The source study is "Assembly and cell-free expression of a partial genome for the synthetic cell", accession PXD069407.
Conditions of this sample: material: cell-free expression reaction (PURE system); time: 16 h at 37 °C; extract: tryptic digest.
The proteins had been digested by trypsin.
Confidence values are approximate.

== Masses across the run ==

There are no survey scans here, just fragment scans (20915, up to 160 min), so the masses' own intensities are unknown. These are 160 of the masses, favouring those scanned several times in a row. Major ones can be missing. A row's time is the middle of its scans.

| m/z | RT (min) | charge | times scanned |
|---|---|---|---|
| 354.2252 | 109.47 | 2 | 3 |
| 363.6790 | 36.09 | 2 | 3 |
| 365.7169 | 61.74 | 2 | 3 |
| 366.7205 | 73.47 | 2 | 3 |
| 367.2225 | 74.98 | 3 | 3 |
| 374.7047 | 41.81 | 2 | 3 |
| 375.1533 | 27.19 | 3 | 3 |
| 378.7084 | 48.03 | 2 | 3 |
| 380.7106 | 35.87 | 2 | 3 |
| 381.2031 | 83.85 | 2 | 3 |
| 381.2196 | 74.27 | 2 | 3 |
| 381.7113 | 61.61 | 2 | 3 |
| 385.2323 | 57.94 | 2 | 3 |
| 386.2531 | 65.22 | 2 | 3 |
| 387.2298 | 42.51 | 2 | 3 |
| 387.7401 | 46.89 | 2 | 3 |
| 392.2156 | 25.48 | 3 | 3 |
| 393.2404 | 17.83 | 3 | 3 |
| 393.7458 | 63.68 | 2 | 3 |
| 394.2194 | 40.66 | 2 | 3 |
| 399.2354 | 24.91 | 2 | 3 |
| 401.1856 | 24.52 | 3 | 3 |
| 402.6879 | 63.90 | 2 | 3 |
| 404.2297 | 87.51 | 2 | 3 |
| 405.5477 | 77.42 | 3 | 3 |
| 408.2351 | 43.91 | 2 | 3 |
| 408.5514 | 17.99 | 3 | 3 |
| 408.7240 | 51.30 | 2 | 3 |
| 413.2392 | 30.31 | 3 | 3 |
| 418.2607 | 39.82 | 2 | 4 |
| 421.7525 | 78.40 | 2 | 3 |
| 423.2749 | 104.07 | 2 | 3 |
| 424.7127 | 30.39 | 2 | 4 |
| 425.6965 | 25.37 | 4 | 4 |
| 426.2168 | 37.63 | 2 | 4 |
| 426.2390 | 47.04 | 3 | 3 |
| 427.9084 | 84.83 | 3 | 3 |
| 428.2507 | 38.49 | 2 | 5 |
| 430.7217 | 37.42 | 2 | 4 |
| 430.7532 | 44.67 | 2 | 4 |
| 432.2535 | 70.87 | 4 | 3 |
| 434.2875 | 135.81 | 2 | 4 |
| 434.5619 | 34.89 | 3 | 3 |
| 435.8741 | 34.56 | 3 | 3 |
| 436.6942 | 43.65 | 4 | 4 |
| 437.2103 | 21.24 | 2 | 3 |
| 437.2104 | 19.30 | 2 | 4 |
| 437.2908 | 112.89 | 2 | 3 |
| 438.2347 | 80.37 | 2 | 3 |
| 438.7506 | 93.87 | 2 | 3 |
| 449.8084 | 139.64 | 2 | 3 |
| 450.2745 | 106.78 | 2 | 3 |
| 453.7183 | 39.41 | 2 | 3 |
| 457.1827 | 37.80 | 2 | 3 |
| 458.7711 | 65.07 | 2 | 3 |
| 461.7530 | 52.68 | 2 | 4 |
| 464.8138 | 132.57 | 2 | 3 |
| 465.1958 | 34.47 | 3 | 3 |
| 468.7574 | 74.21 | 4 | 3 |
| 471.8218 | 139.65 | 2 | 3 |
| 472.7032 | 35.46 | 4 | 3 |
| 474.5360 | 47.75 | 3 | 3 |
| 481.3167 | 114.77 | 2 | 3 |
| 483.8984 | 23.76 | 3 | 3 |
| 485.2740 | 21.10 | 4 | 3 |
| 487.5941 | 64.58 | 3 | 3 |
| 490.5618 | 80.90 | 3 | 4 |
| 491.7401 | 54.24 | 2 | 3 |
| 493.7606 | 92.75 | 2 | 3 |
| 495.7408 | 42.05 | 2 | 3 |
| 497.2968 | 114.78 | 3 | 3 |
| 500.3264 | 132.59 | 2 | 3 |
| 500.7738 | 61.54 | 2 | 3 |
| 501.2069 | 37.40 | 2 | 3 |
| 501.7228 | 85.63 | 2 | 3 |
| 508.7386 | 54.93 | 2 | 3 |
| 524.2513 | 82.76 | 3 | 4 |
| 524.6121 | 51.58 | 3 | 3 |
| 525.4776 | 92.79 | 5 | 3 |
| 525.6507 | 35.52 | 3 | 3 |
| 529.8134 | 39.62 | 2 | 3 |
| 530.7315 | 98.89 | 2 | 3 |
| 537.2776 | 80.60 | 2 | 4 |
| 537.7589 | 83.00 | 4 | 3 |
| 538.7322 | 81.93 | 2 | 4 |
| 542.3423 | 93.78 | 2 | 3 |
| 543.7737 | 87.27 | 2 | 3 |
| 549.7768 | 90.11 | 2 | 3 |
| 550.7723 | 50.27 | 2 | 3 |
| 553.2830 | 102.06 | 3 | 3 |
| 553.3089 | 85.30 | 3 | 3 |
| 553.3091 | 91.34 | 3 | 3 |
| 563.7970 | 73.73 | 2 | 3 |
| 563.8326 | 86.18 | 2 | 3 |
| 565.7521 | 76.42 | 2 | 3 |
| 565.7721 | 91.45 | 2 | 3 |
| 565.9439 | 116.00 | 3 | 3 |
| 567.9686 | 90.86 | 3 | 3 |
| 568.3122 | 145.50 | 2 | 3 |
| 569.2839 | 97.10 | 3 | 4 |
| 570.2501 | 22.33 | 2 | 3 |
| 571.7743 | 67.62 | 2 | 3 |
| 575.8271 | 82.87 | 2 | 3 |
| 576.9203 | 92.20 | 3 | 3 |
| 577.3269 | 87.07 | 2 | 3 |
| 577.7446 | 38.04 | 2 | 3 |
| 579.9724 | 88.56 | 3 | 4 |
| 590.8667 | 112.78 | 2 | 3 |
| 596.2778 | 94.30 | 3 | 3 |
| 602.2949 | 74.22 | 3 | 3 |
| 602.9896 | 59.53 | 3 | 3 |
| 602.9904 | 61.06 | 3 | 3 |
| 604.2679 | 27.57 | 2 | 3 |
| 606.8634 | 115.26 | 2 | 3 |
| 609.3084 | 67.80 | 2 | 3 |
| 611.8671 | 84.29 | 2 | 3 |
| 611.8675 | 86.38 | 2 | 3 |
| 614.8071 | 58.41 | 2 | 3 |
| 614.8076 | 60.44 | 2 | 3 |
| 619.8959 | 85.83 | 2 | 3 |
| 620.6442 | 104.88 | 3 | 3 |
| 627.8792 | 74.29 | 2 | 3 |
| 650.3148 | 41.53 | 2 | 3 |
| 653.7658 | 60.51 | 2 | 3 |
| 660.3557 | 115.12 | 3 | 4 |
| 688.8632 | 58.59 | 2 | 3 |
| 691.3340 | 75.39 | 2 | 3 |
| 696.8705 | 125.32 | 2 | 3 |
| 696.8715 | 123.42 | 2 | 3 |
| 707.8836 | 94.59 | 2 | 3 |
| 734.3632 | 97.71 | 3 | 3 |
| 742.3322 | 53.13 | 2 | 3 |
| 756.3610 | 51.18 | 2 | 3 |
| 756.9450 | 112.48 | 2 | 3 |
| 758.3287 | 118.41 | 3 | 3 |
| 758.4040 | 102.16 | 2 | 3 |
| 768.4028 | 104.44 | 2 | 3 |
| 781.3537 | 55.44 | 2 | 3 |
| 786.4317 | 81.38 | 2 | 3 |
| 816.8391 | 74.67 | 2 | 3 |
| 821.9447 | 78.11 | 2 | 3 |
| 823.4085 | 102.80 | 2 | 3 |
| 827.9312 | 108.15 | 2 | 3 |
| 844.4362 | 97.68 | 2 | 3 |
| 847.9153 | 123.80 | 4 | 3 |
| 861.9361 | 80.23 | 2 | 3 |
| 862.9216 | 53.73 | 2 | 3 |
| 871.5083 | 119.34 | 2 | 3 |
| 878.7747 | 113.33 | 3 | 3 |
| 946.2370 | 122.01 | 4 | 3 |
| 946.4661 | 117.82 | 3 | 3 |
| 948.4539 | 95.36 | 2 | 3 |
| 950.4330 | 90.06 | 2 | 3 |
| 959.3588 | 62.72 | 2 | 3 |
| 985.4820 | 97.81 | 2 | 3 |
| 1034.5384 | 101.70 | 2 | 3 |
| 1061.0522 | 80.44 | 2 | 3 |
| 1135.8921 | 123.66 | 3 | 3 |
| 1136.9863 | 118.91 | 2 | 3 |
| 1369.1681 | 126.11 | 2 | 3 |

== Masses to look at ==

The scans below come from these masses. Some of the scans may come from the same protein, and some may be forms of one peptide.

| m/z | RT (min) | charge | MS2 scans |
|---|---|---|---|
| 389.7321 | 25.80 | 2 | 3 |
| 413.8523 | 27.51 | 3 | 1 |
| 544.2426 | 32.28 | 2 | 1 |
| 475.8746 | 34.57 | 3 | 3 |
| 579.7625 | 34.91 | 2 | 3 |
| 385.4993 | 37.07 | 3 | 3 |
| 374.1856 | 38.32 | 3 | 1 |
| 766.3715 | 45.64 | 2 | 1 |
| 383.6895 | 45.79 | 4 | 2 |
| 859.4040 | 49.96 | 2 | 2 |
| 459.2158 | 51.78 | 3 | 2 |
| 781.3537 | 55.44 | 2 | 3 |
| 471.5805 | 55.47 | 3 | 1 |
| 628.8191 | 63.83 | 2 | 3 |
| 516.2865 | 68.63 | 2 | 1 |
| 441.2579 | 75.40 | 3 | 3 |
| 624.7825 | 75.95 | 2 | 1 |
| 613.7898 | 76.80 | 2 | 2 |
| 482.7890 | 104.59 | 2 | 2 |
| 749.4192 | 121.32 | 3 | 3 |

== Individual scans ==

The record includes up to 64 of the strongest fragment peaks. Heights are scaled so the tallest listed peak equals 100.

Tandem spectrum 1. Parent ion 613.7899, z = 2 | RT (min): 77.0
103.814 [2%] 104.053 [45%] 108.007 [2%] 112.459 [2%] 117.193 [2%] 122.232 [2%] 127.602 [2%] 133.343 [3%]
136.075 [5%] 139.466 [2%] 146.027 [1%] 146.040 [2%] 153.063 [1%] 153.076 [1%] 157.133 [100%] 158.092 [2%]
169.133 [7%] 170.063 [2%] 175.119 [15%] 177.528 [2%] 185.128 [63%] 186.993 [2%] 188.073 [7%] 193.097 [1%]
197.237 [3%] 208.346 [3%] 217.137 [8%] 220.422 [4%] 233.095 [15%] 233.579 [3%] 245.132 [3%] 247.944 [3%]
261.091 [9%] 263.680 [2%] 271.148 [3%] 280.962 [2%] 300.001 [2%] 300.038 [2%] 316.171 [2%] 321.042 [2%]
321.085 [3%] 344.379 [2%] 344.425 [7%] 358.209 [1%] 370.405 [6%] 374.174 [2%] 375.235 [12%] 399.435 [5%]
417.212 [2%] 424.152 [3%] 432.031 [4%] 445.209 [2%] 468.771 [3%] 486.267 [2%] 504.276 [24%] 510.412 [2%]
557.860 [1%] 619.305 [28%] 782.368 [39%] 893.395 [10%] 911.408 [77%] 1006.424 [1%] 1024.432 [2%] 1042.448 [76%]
Top hit: ALMEYDESLR
Confidence: 0.99
Source protein: Small ribosomal subunit protein uS9 (rpsI, P0A7X5, Escherichia coli)
Peak labels: 104.053 [M immonium] | 136.075 [Y immonium] | 157.133 [a2] | 158.092 [y1-NH3] | 175.119 [y1] | 185.128 [b2] | 217.137 [int(LM-CO)] | 233.095 [int(ME-CO)] | 245.132 [int(LM)] | 261.091 [int(ME)] | 316.171 [b3] | 358.209 [y3-NH3] | 374.174 [int(LME)] | 375.235 [y3] | 424.152 [int(MEY)] | 445.209 [b4] | 486.267 [y4-H2O] | 504.276 [y4] | 619.305 [y5] | 782.368 [y6] | 893.395 [y7-H2O] | 911.408 [y7] | 1024.432 [y8-H2O] | 1042.448 [y8]

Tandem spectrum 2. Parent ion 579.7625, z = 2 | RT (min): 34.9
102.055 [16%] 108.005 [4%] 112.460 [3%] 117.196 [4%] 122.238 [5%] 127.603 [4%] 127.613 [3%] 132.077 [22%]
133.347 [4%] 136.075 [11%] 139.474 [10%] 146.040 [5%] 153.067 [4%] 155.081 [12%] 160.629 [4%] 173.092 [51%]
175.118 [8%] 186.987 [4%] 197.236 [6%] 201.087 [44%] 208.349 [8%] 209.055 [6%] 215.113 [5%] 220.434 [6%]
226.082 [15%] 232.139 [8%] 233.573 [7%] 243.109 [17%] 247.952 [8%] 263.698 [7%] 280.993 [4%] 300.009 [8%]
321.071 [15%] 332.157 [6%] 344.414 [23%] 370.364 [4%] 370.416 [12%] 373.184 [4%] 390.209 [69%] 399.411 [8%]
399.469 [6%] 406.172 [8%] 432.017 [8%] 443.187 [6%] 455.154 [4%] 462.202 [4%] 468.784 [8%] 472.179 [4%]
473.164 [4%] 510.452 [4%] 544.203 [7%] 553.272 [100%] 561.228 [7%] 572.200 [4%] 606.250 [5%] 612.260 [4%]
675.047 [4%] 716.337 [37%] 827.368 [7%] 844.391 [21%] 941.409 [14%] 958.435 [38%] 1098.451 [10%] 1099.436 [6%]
Top hit: AENQYYGTGR
Confidence: 0.99
Source protein: Small ribosomal subunit protein uS9 (rpsI, P0A7X5, Escherichia coli)
Peak labels: 102.055 [E immonium] | 136.075 [Y immonium] | 173.092 [a2] | 175.118 [y1] | 201.087 [b2] | 215.113 [y2-NH3] | 232.139 [y2] | 243.109 [int(NQ)] | 373.184 [y4-NH3] | 390.209 [y4] | 406.172 [int(NQY)] | 443.187 [b4] | 553.272 [y5] | 606.250 [b5] | 716.337 [y6] | 827.368 [y7-NH3] | 844.391 [y7] | 941.409 [y8-NH3] | 958.435 [y8]

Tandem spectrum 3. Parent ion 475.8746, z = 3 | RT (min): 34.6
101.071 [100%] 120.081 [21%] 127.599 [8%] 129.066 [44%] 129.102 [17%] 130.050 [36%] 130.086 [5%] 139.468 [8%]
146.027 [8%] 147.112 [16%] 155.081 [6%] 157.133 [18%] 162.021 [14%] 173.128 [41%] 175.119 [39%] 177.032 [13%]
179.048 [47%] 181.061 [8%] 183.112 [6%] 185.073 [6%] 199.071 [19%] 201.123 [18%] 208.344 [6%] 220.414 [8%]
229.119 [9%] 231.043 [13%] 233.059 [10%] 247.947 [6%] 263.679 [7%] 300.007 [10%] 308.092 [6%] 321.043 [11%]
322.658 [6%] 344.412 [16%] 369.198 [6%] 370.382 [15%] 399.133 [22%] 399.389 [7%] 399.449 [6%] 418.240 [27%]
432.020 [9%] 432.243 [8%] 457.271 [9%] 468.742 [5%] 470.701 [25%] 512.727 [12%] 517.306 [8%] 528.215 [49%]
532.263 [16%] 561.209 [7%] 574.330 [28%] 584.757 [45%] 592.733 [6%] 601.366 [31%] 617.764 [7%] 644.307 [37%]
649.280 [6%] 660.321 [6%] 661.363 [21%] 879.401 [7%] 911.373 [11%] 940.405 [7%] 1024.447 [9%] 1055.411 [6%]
Top hit: GALDC[Glutathione]SGVKDR
Confidence: 0.90
Source protein: Small ribosomal subunit protein uS12 (rpsL, P0A7S5, Escherichia coli)
Peak labels: 101.071 [a2] | 129.066 [b2] | 175.119 [y1] | 418.240 [y3] | 517.306 [y4] | 574.330 [y5] | 592.733 [y8 2+] | 649.280 [y9 2+] | 661.363 [y6]

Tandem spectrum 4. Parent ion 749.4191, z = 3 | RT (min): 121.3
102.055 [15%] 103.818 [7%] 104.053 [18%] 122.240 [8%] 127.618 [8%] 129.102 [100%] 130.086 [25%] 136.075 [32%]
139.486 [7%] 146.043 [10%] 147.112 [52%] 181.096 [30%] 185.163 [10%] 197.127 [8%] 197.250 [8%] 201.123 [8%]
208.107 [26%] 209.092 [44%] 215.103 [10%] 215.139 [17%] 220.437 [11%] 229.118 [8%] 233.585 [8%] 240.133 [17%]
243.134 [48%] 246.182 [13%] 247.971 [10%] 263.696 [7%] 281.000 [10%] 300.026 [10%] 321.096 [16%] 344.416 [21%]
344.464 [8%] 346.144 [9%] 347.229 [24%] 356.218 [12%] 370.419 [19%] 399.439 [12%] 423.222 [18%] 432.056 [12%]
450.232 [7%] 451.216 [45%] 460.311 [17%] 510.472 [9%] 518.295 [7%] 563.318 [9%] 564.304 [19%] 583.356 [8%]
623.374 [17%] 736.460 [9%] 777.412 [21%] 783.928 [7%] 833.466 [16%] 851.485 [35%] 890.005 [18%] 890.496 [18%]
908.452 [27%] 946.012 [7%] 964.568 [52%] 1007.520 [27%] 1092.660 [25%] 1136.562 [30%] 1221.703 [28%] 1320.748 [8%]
Top hit: QPLELVDMVEKLDLYITVK
Confidence: 0.99
Source protein: Small ribosomal subunit protein uS9 (rpsI, P0A7X5, Escherichia coli)
Peak labels: 102.055 [E immonium] | 104.053 [M immonium] | 129.102 [y1-H2O] | 130.086 [y1-NH3] | 136.075 [Y immonium] | 147.112 [y1] | 197.127 [int(IT-H2O)] | 201.123 [int(TV)] | 208.107 [b2-H2O] | 209.092 [b2-NH3] | 215.103 [int(VD)] | 215.139 [int(IT)] | 229.118 [int(VE)] | 243.134 [int(LE)] | 246.182 [y2] | 346.144 [int(VDM)] | 347.229 [y3] | 356.218 [int(LEL)] | 450.232 [b4-H2O] | 451.216 [b4-NH3] | 460.311 [y4] | 563.318 [b5-H2O] | 564.304 [b5-NH3] | 623.374 [y5] | 736.460 [y6] | 777.412 [b7-H2O] | 783.928 [y13 2+] | 833.466 [y14 2+] | 851.485 [y7] | 890.005 [y15 2+] | 908.452 [b8-H2O] | 946.012 [y16-NH3 2+] | 964.568 [y8] | 1007.520 [b9-H2O] | 1092.660 [y9] | 1136.562 [b10-H2O] | 1221.703 [y10]

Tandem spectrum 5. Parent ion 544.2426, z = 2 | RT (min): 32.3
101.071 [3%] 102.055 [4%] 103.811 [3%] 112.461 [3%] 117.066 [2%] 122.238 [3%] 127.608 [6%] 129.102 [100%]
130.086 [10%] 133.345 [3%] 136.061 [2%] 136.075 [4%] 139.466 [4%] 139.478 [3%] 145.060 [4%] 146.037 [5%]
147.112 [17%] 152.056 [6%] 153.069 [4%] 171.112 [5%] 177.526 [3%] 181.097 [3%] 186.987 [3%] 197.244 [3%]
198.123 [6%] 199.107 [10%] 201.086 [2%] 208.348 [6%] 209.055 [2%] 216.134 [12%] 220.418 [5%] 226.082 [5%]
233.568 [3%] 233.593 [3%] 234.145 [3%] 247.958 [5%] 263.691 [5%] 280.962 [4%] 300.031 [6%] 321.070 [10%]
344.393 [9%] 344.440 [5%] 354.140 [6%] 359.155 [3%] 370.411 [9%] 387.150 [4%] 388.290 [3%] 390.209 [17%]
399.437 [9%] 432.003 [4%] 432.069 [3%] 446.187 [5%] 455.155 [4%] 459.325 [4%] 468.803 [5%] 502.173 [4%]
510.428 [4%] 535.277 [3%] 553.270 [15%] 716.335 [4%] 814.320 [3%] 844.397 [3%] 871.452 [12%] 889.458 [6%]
Compared with scan 2, this peptide measures about 71.04 Da lighter. Recurring here: scan 2's y4, y5, y6 and y7.
Top hit: ENQYYGTGR
Confidence: 0.85
Competing matches: another sequence or form, 0.15
Source protein: Small ribosomal subunit protein uS9 (rpsI, P0A7X5, Escherichia coli)
Peak labels: 101.071 [Q immonium] | 102.055 [a1] | 136.075 [Y immonium] | 226.082 [b2-H2O] | 354.140 [b3-H2O] | 390.209 [y4] | 553.270 [y5] | 716.335 [y6] | 844.397 [y7]

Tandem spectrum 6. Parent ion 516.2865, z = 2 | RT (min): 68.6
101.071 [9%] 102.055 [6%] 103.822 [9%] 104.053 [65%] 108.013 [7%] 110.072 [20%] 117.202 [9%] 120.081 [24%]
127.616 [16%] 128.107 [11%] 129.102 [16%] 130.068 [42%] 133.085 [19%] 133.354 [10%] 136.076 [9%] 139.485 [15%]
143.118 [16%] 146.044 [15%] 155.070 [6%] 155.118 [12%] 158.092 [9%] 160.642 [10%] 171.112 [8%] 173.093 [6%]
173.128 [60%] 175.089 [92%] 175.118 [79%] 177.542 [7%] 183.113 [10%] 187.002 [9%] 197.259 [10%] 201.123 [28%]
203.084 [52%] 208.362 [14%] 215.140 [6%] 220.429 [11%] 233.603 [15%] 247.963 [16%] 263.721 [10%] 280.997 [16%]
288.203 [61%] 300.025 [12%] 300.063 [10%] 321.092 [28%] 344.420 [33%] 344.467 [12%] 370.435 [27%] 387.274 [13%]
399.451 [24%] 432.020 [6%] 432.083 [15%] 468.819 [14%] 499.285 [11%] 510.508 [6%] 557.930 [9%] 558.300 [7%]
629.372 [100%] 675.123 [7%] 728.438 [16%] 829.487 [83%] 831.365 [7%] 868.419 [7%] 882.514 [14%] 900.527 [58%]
Top hit: MATVNQLVR
Confidence: 0.99
Source protein: Small ribosomal subunit protein uS12 (rpsL, P0A7S5, Escherichia coli)
Peak labels: 101.071 [Q immonium] | 104.053 [M immonium] | 158.092 [y1-NH3] | 173.093 [int(AT)] | 173.128 [int(TV-CO)] | 175.089 [a2] | 175.118 [y1] | 183.113 [int(TV-H2O)] | 201.123 [int(TV)] | 203.084 [b2] | 387.274 [y3] | 629.372 [y5] | 728.438 [y6] | 829.487 [y7] | 882.514 [y8-H2O] | 900.527 [y8]

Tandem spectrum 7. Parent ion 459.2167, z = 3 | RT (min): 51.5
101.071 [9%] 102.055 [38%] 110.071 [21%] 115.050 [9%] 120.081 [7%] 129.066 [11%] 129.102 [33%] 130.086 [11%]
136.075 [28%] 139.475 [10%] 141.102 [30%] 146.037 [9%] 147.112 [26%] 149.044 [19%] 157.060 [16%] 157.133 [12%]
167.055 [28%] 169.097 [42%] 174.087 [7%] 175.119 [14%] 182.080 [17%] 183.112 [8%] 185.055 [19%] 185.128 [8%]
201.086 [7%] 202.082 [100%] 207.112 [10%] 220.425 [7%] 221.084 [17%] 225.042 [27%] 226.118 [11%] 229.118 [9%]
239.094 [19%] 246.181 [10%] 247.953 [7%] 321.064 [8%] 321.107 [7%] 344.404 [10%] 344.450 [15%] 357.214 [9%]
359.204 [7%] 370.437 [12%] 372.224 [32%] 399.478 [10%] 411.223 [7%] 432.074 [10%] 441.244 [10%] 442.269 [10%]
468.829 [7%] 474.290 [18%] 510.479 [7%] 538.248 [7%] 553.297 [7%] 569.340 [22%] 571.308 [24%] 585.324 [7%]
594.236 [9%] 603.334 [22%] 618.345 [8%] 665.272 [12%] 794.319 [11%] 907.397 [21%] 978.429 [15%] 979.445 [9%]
Top hit: SNVPALEAC[Cysteinyl]PQK
Confidence: 0.90
Source protein: Small ribosomal subunit protein uS12 (rpsL, P0A7S5, Escherichia coli)
Peak labels: 101.071 [Q immonium] | 102.055 [E immonium] | 129.102 [y1-H2O] | 130.086 [y1-NH3] | 147.112 [y1] | 174.087 [a2] | 185.055 [b2-NH3] | 202.082 [b2] | 372.224 [y3] | 411.223 [int(PALE)] | 538.248 [y9 2+] | 594.236 [y4] | 665.272 [y5] | 794.319 [y6] | 907.397 [y7] | 978.429 [y8]

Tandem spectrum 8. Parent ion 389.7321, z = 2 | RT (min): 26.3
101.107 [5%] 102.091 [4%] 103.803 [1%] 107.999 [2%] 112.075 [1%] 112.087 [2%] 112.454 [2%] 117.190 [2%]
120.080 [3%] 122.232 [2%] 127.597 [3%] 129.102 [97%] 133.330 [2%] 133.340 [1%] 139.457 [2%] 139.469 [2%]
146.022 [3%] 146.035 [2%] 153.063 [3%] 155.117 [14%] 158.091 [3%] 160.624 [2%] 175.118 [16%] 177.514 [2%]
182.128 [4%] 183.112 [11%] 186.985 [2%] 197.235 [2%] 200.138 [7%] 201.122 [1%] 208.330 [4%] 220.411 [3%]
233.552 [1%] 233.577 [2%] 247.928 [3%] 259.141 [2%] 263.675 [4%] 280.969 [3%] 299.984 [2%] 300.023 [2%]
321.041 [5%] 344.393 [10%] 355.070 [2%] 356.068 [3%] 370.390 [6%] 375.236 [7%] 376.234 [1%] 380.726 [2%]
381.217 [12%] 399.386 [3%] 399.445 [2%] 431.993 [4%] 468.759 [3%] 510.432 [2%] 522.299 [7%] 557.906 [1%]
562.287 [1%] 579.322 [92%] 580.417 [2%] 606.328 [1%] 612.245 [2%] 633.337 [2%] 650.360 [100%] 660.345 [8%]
Top hit: KAGFVTR
Confidence: 0.99
Source protein: Small ribosomal subunit protein uS9 (rpsI, P0A7X5, Escherichia coli)
Peak labels: 101.107 [a1] | 112.087 [R-NH3 immonium] | 120.080 [F immonium] | 158.091 [y1-NH3] | 175.118 [y1] | 182.128 [b2-H2O] | 183.112 [b2-NH3] | 200.138 [b2] | 201.122 [int(VT)] | 259.141 [y2-NH3] | 375.236 [y3] | 380.726 [parent-H2O 2+] | 381.217 [parent-NH3 2+] | 522.299 [y4] | 579.322 [y5] | 633.337 [y6-NH3] | 650.360 [y6]

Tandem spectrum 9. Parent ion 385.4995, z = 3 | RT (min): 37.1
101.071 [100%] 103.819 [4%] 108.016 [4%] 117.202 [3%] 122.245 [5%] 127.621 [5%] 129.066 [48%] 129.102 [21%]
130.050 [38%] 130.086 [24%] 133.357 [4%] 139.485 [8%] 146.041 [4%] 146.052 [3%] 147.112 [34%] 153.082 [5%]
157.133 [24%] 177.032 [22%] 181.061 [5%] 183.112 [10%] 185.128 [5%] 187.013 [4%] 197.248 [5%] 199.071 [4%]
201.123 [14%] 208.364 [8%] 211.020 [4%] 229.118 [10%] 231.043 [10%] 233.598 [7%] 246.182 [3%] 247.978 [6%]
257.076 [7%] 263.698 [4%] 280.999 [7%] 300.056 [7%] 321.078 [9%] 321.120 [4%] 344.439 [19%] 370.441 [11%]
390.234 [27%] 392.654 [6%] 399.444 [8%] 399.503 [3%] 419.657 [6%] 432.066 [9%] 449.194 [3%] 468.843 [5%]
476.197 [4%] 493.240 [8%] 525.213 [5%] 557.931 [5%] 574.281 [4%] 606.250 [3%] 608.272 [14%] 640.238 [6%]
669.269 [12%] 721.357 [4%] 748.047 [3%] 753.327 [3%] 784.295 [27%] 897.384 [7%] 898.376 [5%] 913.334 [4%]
Top hit: GALDC[Glutathione]SGVK
Confidence: 0.45
Competing matches: another sequence or form, 0.55
Source protein: Small ribosomal subunit protein uS12 (rpsL, P0A7S5, Escherichia coli), if the peptide is right
Peak labels: 101.071 [a2] | 129.066 [b2] | 129.102 [y1-H2O] | 130.086 [y1-NH3] | 147.112 [y1] | 246.182 [y2] | 390.234 [y4] | 913.334 [y6]

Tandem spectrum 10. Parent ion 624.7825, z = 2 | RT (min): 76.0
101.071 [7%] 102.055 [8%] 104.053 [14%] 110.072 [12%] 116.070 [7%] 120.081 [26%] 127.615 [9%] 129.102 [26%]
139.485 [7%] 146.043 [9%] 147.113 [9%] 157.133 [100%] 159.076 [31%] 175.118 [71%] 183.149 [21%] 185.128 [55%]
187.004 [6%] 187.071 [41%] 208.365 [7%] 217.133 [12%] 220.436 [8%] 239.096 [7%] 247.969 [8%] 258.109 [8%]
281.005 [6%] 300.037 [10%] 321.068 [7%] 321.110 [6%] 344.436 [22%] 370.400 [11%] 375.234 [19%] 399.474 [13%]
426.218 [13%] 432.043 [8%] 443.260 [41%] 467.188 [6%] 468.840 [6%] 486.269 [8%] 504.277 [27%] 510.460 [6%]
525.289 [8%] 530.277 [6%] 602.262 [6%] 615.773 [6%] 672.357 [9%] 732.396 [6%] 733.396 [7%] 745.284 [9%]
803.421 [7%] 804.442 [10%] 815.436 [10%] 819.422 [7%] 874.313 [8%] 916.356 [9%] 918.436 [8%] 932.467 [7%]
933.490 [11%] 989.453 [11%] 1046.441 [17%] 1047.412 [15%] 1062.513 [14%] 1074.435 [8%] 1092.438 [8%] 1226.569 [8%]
Relative to scan 1, this peptide measures about 21.99 Da heavier. Recurring here: that scan's b2, y1, y3 and y4. Shifted by that mass: scan 1's b4 to 467.188.
Top hit: ALMEYDESLR and a sodium ion in place of a proton (+21.982 Da), position not fixed by the fragments
Confidence: 0.90
Source protein: Small ribosomal subunit protein uS9 (rpsI, P0A7X5, Escherichia coli)
Peak labels: 102.055 [E immonium] | 104.053 [M immonium] | 157.133 [a2] | 175.118 [y1] | 185.128 [b2] | 375.234 [y3] | 467.188 [b4] | 486.269 [y4-H2O] | 504.277 [y4] | 615.773 [parent-H2O 2+] | 745.284 [b6] | 874.313 [b7] | 916.356 [y7-NH3] | 1046.441 [a9] | 1047.412 [y8-NH3] | 1074.435 [b9]

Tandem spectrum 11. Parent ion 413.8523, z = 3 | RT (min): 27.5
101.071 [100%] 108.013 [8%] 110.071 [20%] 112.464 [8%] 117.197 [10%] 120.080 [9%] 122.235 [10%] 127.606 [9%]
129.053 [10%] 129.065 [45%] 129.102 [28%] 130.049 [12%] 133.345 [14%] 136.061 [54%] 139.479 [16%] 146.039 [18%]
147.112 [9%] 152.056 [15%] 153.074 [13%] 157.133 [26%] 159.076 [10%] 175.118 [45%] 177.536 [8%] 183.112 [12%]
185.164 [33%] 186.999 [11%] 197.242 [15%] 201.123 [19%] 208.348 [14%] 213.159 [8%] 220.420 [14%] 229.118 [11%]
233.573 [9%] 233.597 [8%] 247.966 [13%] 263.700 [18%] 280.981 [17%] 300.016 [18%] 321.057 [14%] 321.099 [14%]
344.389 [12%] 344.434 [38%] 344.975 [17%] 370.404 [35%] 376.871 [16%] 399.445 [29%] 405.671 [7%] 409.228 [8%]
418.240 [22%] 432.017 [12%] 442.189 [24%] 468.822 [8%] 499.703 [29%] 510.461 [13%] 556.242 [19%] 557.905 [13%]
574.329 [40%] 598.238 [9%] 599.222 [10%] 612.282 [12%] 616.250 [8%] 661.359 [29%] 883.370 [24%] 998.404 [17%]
Compared with scan 3, this peptide measures about 186.07 Da lighter. The peaks in common include that scan's b2, y1, y3, y5 and y6. Moved by the same mass, divided by the ion's charge: that scan's y8 2+ to 499.703, y9 2+ to 556.242.
Top hit: GALDC[Cysteinyl]SGVKDR
Confidence: 0.90
Source protein: Small ribosomal subunit protein uS12 (rpsL, P0A7S5, Escherichia coli)
Peak labels: 101.071 [a2] | 129.065 [b2] | 175.118 [y1] | 418.240 [y3] | 442.189 [y7 2+] | 499.703 [y8 2+] | 556.242 [y9 2+] | 574.329 [y5] | 661.359 [y6] | 883.370 [y7] | 998.404 [y8]

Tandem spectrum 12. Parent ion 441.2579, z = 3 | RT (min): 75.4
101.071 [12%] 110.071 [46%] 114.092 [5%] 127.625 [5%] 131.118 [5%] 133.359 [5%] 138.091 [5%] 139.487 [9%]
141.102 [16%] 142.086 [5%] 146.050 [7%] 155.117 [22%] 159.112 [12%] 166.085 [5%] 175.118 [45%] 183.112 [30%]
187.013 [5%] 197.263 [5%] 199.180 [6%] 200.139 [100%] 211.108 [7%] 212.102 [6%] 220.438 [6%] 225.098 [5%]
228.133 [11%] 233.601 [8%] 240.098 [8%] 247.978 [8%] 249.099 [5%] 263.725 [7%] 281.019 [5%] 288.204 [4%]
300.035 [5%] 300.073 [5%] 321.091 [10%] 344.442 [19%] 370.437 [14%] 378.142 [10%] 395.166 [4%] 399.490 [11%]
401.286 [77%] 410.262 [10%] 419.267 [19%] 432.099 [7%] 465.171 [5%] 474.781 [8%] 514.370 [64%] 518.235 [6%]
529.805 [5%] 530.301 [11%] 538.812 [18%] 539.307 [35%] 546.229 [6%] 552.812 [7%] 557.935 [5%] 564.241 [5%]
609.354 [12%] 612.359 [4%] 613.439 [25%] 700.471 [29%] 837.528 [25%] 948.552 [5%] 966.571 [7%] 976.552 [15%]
Top hit: NLQEHSVILIR
Confidence: 0.99
Source protein: Small ribosomal subunit protein uS12 (rpsL, P0A7S5, Escherichia coli)
Peak labels: 101.071 [Q immonium] | 110.071 [H immonium] | 175.118 [y1] | 200.139 [a2] | 211.108 [b2-NH3] | 225.098 [int(HS)] | 228.133 [b2] | 288.204 [y2] | 395.166 [int(QEH)] | 401.286 [y3] | 410.262 [y7-H2O 2+] | 419.267 [y7 2+] | 474.781 [y8-H2O 2+] | 514.370 [y4] | 538.812 [y9-H2O 2+] | 539.307 [y9-NH3 2+] | 613.439 [y5] | 700.471 [y6] | 837.528 [y7] | 948.552 [y8-H2O] | 966.571 [y8]

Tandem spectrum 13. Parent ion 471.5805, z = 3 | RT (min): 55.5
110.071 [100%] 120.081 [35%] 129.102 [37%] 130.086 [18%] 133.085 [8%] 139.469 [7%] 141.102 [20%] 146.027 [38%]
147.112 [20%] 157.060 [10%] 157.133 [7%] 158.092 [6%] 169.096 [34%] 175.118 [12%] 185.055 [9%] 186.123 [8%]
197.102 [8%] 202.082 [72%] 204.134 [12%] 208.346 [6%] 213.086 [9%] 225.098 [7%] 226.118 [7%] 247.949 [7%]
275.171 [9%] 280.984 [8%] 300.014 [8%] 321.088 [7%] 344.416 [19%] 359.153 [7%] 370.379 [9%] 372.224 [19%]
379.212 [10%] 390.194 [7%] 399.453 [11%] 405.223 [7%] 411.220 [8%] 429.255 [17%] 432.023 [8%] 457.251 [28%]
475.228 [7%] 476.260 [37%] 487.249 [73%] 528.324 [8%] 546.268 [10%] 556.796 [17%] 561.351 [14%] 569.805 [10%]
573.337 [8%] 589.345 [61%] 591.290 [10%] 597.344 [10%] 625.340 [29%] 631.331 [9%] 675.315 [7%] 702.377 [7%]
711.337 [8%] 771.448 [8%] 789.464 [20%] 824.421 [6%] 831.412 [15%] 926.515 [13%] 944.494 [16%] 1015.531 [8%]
Compared with scan 7, this peptide measures about 37.09 Da heavier. Recurring here: scan 7's b2. Shifted by that mass: that scan's y4 to 631.331 (y5 here), y5 to 702.377 (y6 here), y6 to 831.412 (y7 here), y7 to 944.494 (y8 here), y8 to 1015.531 (y9 here).
Top hit: SNVPALEACPQKR
Confidence: 0.99
Source protein: Small ribosomal subunit protein uS12 (rpsL, P0A7S5, Escherichia coli)
Peak labels: 158.092 [y1-NH3] | 175.118 [y1] | 185.055 [b2-NH3] | 202.082 [b2] | 528.324 [y4] | 556.796 [y10 2+] | 631.331 [y5] | 702.377 [y6] | 831.412 [y7] | 944.494 [y8] | 1015.531 [y9]
Probable second peptide in the scan: RTFAIISHPDAGK (3+), giving 147.112 [y1] | 204.134 [y2] | 275.171 [y3] | 390.194 [y4] | 405.223 [b3] | 476.260 [b4] | 487.249 [y5] | 589.345 [b5] | 711.337 [y7] | 789.464 [b7] | 824.421 [y8] | 926.515 [b8]

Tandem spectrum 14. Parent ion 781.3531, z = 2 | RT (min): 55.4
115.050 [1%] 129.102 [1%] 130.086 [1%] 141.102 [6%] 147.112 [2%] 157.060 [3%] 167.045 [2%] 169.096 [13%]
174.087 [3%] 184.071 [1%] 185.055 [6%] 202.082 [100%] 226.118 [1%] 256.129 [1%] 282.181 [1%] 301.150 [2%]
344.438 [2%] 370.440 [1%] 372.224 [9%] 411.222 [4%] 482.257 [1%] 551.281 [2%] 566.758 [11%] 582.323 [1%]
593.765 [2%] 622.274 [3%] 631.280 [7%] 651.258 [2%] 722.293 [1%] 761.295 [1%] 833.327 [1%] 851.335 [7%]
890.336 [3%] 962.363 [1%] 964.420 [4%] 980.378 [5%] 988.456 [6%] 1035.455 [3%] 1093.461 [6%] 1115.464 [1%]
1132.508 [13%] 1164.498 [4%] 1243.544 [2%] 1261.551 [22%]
Against scan 13, the neutral mass is about 148.97 Da heavier. Recurring here: that scan's b2. Moved by the same mass, divided by the ion's charge: scan 13's y6 to 851.335 (y5 here), y7 to 980.378 (y6 here), y8 to 1093.461 (y7 here), y9 to 1164.498 (y8 here), y10 2+ to 631.280 (y9 2+ here).
Top hit: SNVPALEAC[Glutathione]PQK
Confidence: 0.90
Source protein: Small ribosomal subunit protein uS12 (rpsL, P0A7S5, Escherichia coli)
Peak labels: 129.102 [y1-H2O] | 130.086 [y1-NH3] | 141.102 [int(PA-CO)] | 147.112 [y1] | 169.096 [int(PA)] | 174.087 [a2] | 184.071 [b2-H2O] | 185.055 [b2-NH3] | 202.082 [b2] | 226.118 [int(PQ)] | 282.181 [int(PAL)] | 301.150 [b3] | 372.224 [y3] | 411.222 [int(PALE)] | 482.257 [int(PALEA)] | 582.323 [b6] | 622.274 [y9-H2O 2+] | 631.280 [y9 2+] | 851.335 [y5] | 890.336 [int(PALEAC[Glutathione])] | 962.363 [y6-H2O] | 980.378 [y6] | 1093.461 [y7] | 1164.498 [y8] | 1243.544 [y9-H2O] | 1261.551 [y9]

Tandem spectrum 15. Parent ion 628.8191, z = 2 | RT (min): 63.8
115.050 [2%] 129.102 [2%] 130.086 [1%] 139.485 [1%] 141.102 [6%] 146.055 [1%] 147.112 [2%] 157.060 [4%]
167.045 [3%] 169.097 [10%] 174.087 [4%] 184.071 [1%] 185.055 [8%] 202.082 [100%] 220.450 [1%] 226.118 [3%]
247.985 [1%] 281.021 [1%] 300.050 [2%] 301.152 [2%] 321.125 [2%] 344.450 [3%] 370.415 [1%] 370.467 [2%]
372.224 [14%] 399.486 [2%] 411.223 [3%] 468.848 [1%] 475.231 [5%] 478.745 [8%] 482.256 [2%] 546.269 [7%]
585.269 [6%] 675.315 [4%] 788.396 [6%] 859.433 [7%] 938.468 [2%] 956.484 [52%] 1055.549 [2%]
Compared with scan 7, this peptide measures about 119.00 Da lighter. Shared peaks include scan 7's b2, y1 and y3. Moved by the same mass: scan 7's y4 to 475.231, y5 to 546.269, y6 to 675.315, y7 to 788.396, y8 to 859.433.
Top hit: SNVPALEACPQK
Confidence: 0.99
Source protein: Small ribosomal subunit protein uS12 (rpsL, P0A7S5, Escherichia coli)
Peak labels: 129.102 [y1-H2O] | 130.086 [y1-NH3] | 141.102 [int(PA-CO)] | 147.112 [y1] | 169.097 [int(PA)] | 174.087 [a2] | 184.071 [b2-H2O] | 185.055 [b2-NH3] | 202.082 [b2] | 226.118 [int(PQ)] | 301.152 [b3] | 372.224 [y3] | 411.223 [int(PALE)] | 475.231 [y4] | 478.745 [y9 2+] | 546.269 [y5] | 585.269 [int(PALEAC)] | 675.315 [y6] | 788.396 [y7] | 859.433 [y8] | 938.468 [y9-H2O] | 956.484 [y9] | 1055.549 [y10]

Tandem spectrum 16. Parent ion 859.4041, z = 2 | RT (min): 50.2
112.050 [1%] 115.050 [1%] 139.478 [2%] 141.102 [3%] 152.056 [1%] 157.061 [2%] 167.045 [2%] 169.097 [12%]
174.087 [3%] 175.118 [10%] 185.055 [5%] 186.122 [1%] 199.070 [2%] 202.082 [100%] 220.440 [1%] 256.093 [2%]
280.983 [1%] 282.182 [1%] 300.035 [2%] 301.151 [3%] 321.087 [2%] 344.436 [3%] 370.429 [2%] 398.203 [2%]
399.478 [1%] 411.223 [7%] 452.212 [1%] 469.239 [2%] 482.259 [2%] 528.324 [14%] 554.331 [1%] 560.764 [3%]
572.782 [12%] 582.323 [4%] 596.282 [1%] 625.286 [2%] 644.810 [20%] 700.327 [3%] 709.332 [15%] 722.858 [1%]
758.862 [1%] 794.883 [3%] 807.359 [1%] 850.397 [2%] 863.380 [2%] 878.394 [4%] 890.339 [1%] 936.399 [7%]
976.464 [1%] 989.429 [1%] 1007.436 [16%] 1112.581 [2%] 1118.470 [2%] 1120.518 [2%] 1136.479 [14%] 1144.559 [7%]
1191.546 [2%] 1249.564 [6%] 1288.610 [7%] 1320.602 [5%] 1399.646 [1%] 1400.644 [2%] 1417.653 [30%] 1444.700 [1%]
Against scan 14, the neutral mass is about 156.10 Da heavier. The peaks in common include that scan's b2, b3 and b6. Shifted by that mass: scan 14's y3 to 528.324 (y4 here), y5 to 1007.436 (y6 here), y6 to 1136.479 (y7 here), y7 to 1249.564 (y8 here), y8 to 1320.602 (y9 here).
Top hit: SNVPALEAC[Glutathione]PQKR
Confidence: 0.90
Source protein: Small ribosomal subunit protein uS12 (rpsL, P0A7S5, Escherichia coli)
Peak labels: 141.102 [int(PA-CO)] | 169.097 [int(PA)] | 174.087 [a2] | 175.118 [y1] | 185.055 [b2-NH3] | 202.082 [b2] | 282.182 [int(PAL)] | 301.151 [b3] | 398.203 [b4] | 411.223 [int(PALE)] | 452.212 [b5-NH3] | 469.239 [b5] | 482.259 [int(PALEA)] | 528.324 [y4] | 554.331 [a6] | 582.323 [b6] | 625.286 [y8 2+] | 700.327 [y10-H2O 2+] | 709.332 [y10 2+] | 758.862 [y11 2+] | 850.397 [parent-H2O 2+] | 890.339 [int(PALEAC[Glutathione])] | 936.399 [y5] | 1007.436 [y6] | 1118.470 [y7-H2O] | 1136.479 [y7] | 1249.564 [y8] | 1320.602 [y9] | 1399.646 [y10-H2O] | 1400.644 [y10-H2O isotope] | 1417.653 [y10]

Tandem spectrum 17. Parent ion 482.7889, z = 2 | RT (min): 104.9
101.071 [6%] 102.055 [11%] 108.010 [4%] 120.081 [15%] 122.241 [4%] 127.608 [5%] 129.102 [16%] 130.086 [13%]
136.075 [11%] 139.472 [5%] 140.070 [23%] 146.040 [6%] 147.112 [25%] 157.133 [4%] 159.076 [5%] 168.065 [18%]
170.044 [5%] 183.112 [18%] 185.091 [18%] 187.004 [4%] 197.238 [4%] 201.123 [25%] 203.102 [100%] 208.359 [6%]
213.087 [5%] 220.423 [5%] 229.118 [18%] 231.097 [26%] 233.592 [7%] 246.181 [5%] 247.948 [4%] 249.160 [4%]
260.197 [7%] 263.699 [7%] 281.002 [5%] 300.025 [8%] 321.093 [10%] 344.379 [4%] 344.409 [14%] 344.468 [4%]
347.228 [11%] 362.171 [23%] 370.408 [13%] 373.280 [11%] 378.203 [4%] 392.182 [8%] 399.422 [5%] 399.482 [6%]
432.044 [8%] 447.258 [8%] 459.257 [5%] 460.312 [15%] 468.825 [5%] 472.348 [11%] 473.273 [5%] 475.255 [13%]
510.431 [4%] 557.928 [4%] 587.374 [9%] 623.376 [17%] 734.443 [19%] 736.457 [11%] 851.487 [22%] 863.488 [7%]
Relative to scan 4, this peptide measures about 1281.67 Da lighter. The peaks in common include that scan's y1, y2, y3, y4, y5, y6 and y7.
Top hit: LDLYITVK
Confidence: 0.99
Source protein: Small ribosomal subunit protein uS9 (rpsI, P0A7X5, Escherichia coli)
Peak labels: 129.102 [y1-H2O] | 130.086 [y1-NH3] | 136.075 [Y immonium] | 147.112 [y1] | 201.123 [a2] | 229.118 [b2] | 246.181 [y2] | 347.228 [y3] | 378.203 [int(YIT)] | 392.182 [int(DLY)] | 460.312 [y4] | 623.376 [y5] | 736.457 [y6] | 851.487 [y7]
Probable second peptide in the scan: TEFDVILK (2+), giving 231.097 [b2] | 260.197 [y2] | 373.280 [y3] | 472.348 [y4] | 587.374 [y5] | 734.443 [y6] | 863.488 [y7]

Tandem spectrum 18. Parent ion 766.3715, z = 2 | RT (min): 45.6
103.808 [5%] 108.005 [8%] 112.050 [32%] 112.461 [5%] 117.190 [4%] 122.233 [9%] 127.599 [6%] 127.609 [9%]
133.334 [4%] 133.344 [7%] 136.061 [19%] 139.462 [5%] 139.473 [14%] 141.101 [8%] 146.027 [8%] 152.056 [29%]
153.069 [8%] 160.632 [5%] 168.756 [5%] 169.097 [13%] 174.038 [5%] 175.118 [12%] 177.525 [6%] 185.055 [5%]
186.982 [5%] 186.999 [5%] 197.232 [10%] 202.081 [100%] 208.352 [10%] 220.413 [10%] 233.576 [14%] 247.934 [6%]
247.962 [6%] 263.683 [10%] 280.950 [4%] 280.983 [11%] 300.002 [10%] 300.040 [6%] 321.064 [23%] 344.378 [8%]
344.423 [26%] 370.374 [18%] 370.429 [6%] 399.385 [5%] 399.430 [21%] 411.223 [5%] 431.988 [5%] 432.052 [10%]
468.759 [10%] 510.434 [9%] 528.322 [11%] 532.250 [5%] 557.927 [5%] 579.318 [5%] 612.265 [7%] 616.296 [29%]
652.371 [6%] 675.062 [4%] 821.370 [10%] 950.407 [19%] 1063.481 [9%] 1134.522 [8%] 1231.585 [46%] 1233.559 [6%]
Compared with scan 13, the neutral mass is about 119.01 Da heavier. Shared peaks include scan 13's b2, y1 and y4. Shifted by that mass, divided by the ion's charge: scan 13's y6 to 821.370, y7 to 950.407, y9 to 1134.522, y10 2+ to 616.296.
Top hit: SNVPALEAC[Cysteinyl]PQKR
Confidence: 0.85
Competing matches: another sequence or form, 0.15
Source protein: Small ribosomal subunit protein uS12 (rpsL, P0A7S5, Escherichia coli)
Peak labels: 175.118 [y1] | 185.055 [b2-NH3] | 202.081 [b2] | 411.223 [int(PALE)] | 528.322 [y4] | 532.250 [y8 2+] | 616.296 [y10 2+] | 821.370 [y6] | 950.407 [y7] | 1134.522 [y9] | 1231.585 [y10]

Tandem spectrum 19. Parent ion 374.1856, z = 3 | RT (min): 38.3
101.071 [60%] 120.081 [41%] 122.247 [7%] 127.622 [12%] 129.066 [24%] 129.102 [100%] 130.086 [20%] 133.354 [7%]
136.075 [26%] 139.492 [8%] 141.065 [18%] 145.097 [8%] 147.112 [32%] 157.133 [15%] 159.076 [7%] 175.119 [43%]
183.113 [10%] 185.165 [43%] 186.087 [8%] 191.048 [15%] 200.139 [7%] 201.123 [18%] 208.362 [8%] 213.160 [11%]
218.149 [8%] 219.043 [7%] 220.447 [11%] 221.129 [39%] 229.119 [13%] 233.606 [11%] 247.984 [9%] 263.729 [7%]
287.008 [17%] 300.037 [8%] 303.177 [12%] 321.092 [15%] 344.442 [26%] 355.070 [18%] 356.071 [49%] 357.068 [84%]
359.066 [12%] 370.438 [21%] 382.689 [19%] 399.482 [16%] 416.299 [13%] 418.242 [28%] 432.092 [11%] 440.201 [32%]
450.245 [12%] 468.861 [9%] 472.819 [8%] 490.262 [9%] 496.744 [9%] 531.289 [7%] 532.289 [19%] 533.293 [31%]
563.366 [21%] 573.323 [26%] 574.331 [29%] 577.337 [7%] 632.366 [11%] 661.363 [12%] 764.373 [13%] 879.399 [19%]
Compared with scan 11, the neutral mass is about 119.00 Da lighter. Shared peaks include that scan's b2, y1, y3, y5 and y6. Shifted by that mass, divided by the ion's charge: scan 11's y7 to 764.373, y7 2+ to 382.689, y8 to 879.399, y8 2+ to 440.201, y9 2+ to 496.744.
Top hit: GALDCSGVKDR
Confidence: 0.99
Source protein: Small ribosomal subunit protein uS12 (rpsL, P0A7S5, Escherichia coli)
Peak labels: 101.071 [a2] | 129.066 [b2] | 175.119 [y1] | 382.689 [y7 2+] | 418.242 [y3] | 440.201 [y8 2+] | 496.744 [y9 2+] | 574.331 [y5] | 661.363 [y6] | 764.373 [y7] | 879.399 [y8]

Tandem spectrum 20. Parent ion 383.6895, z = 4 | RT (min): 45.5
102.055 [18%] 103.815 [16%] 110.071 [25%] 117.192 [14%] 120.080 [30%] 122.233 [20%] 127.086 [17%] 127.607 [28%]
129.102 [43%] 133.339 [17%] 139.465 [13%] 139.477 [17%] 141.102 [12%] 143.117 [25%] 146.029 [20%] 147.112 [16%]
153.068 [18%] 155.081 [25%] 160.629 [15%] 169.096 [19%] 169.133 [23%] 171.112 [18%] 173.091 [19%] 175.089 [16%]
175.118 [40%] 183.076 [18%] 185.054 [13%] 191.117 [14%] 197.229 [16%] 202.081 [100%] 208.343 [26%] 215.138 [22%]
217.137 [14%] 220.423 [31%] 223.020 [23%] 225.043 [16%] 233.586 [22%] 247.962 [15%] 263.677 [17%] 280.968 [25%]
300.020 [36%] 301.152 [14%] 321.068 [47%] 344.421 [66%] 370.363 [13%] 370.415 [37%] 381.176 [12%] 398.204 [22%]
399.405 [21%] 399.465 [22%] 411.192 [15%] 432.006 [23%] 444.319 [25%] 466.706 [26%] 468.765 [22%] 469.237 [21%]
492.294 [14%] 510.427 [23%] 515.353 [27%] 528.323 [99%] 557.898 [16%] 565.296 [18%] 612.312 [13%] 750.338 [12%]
Same neutral mass as scan 18, in a different charge state and at about the same time. The peaks in common include scan 18's b2, y1 and y4.
Top hit: SNVPALEAC[Cysteinyl]PQKR
Confidence: 0.90
Source protein: Small ribosomal subunit protein uS12 (rpsL, P0A7S5, Escherichia coli)
Peak labels: 102.055 [E immonium] | 175.118 [y1] | 185.054 [b2-NH3] | 202.081 [b2] | 301.152 [b3] | 381.176 [b4-NH3] | 398.204 [b4] | 411.192 [y6 2+] | 466.706 [y7-H2O 2+] | 469.237 [b5] | 528.323 [y4] | 565.296 [b6-NH3] | 750.338 [y5]

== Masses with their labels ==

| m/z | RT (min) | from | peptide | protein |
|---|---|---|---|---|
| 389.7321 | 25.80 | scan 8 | KAGFVTR | rpsI |
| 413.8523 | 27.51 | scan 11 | GALDC[Cysteinyl]SGVKDR | rpsL |
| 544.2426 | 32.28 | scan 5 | ENQYYGTGR | rpsI |
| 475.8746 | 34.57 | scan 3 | GALDC[Glutathione]SGVKDR | rpsL |
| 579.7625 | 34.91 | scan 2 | AENQYYGTGR | rpsI |
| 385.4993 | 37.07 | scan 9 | GALDC[Glutathione]SGVK (only a guess) | rpsL, if the peptide is right |
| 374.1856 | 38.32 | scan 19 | GALDCSGVKDR | rpsL |
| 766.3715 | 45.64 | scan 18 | SNVPALEAC[Cysteinyl]PQKR | rpsL |
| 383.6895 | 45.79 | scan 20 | SNVPALEAC[Cysteinyl]PQKR | rpsL |
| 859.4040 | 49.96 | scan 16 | SNVPALEAC[Glutathione]PQKR | rpsL |
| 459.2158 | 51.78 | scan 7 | SNVPALEAC[Cysteinyl]PQK | rpsL |
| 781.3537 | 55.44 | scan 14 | SNVPALEAC[Glutathione]PQK | rpsL |
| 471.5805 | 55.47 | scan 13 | SNVPALEACPQKR | rpsL |
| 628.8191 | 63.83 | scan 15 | SNVPALEACPQK | rpsL |
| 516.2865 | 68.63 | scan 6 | MATVNQLVR | rpsL |
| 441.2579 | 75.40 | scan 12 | NLQEHSVILIR | rpsL |
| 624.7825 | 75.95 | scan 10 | ALMEYDESLR, carrying a sodium ion in place of a proton (+21.982 Da) at an undetermined site | rpsI |
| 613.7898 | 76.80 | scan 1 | ALMEYDESLR | rpsI |
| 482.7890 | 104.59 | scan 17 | LDLYITVK | rpsI |
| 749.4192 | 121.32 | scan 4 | QPLELVDMVEKLDLYITVK | rpsI |

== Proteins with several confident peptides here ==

- Scans 1, 2, 4, 5, 8, 10 and 17: 6 peptides of Small ribosomal subunit protein uS9 (rpsI, P0A7X5, Escherichia coli). These scans cover residues 2-11, 50-68, 86-95 and 100-106 of its 130 residues.
- Scans 3, 6, 7, 11, 12, 13, 14, 15, 16, 18, 19 and 20: 5 peptides of Small ribosomal subunit protein uS12 (rpsL, P0A7S5, Escherichia coli). These scans cover residues 1-9, 19-31, 73-83 and 100-110 of its 124 residues. Scan 9 may belong here too.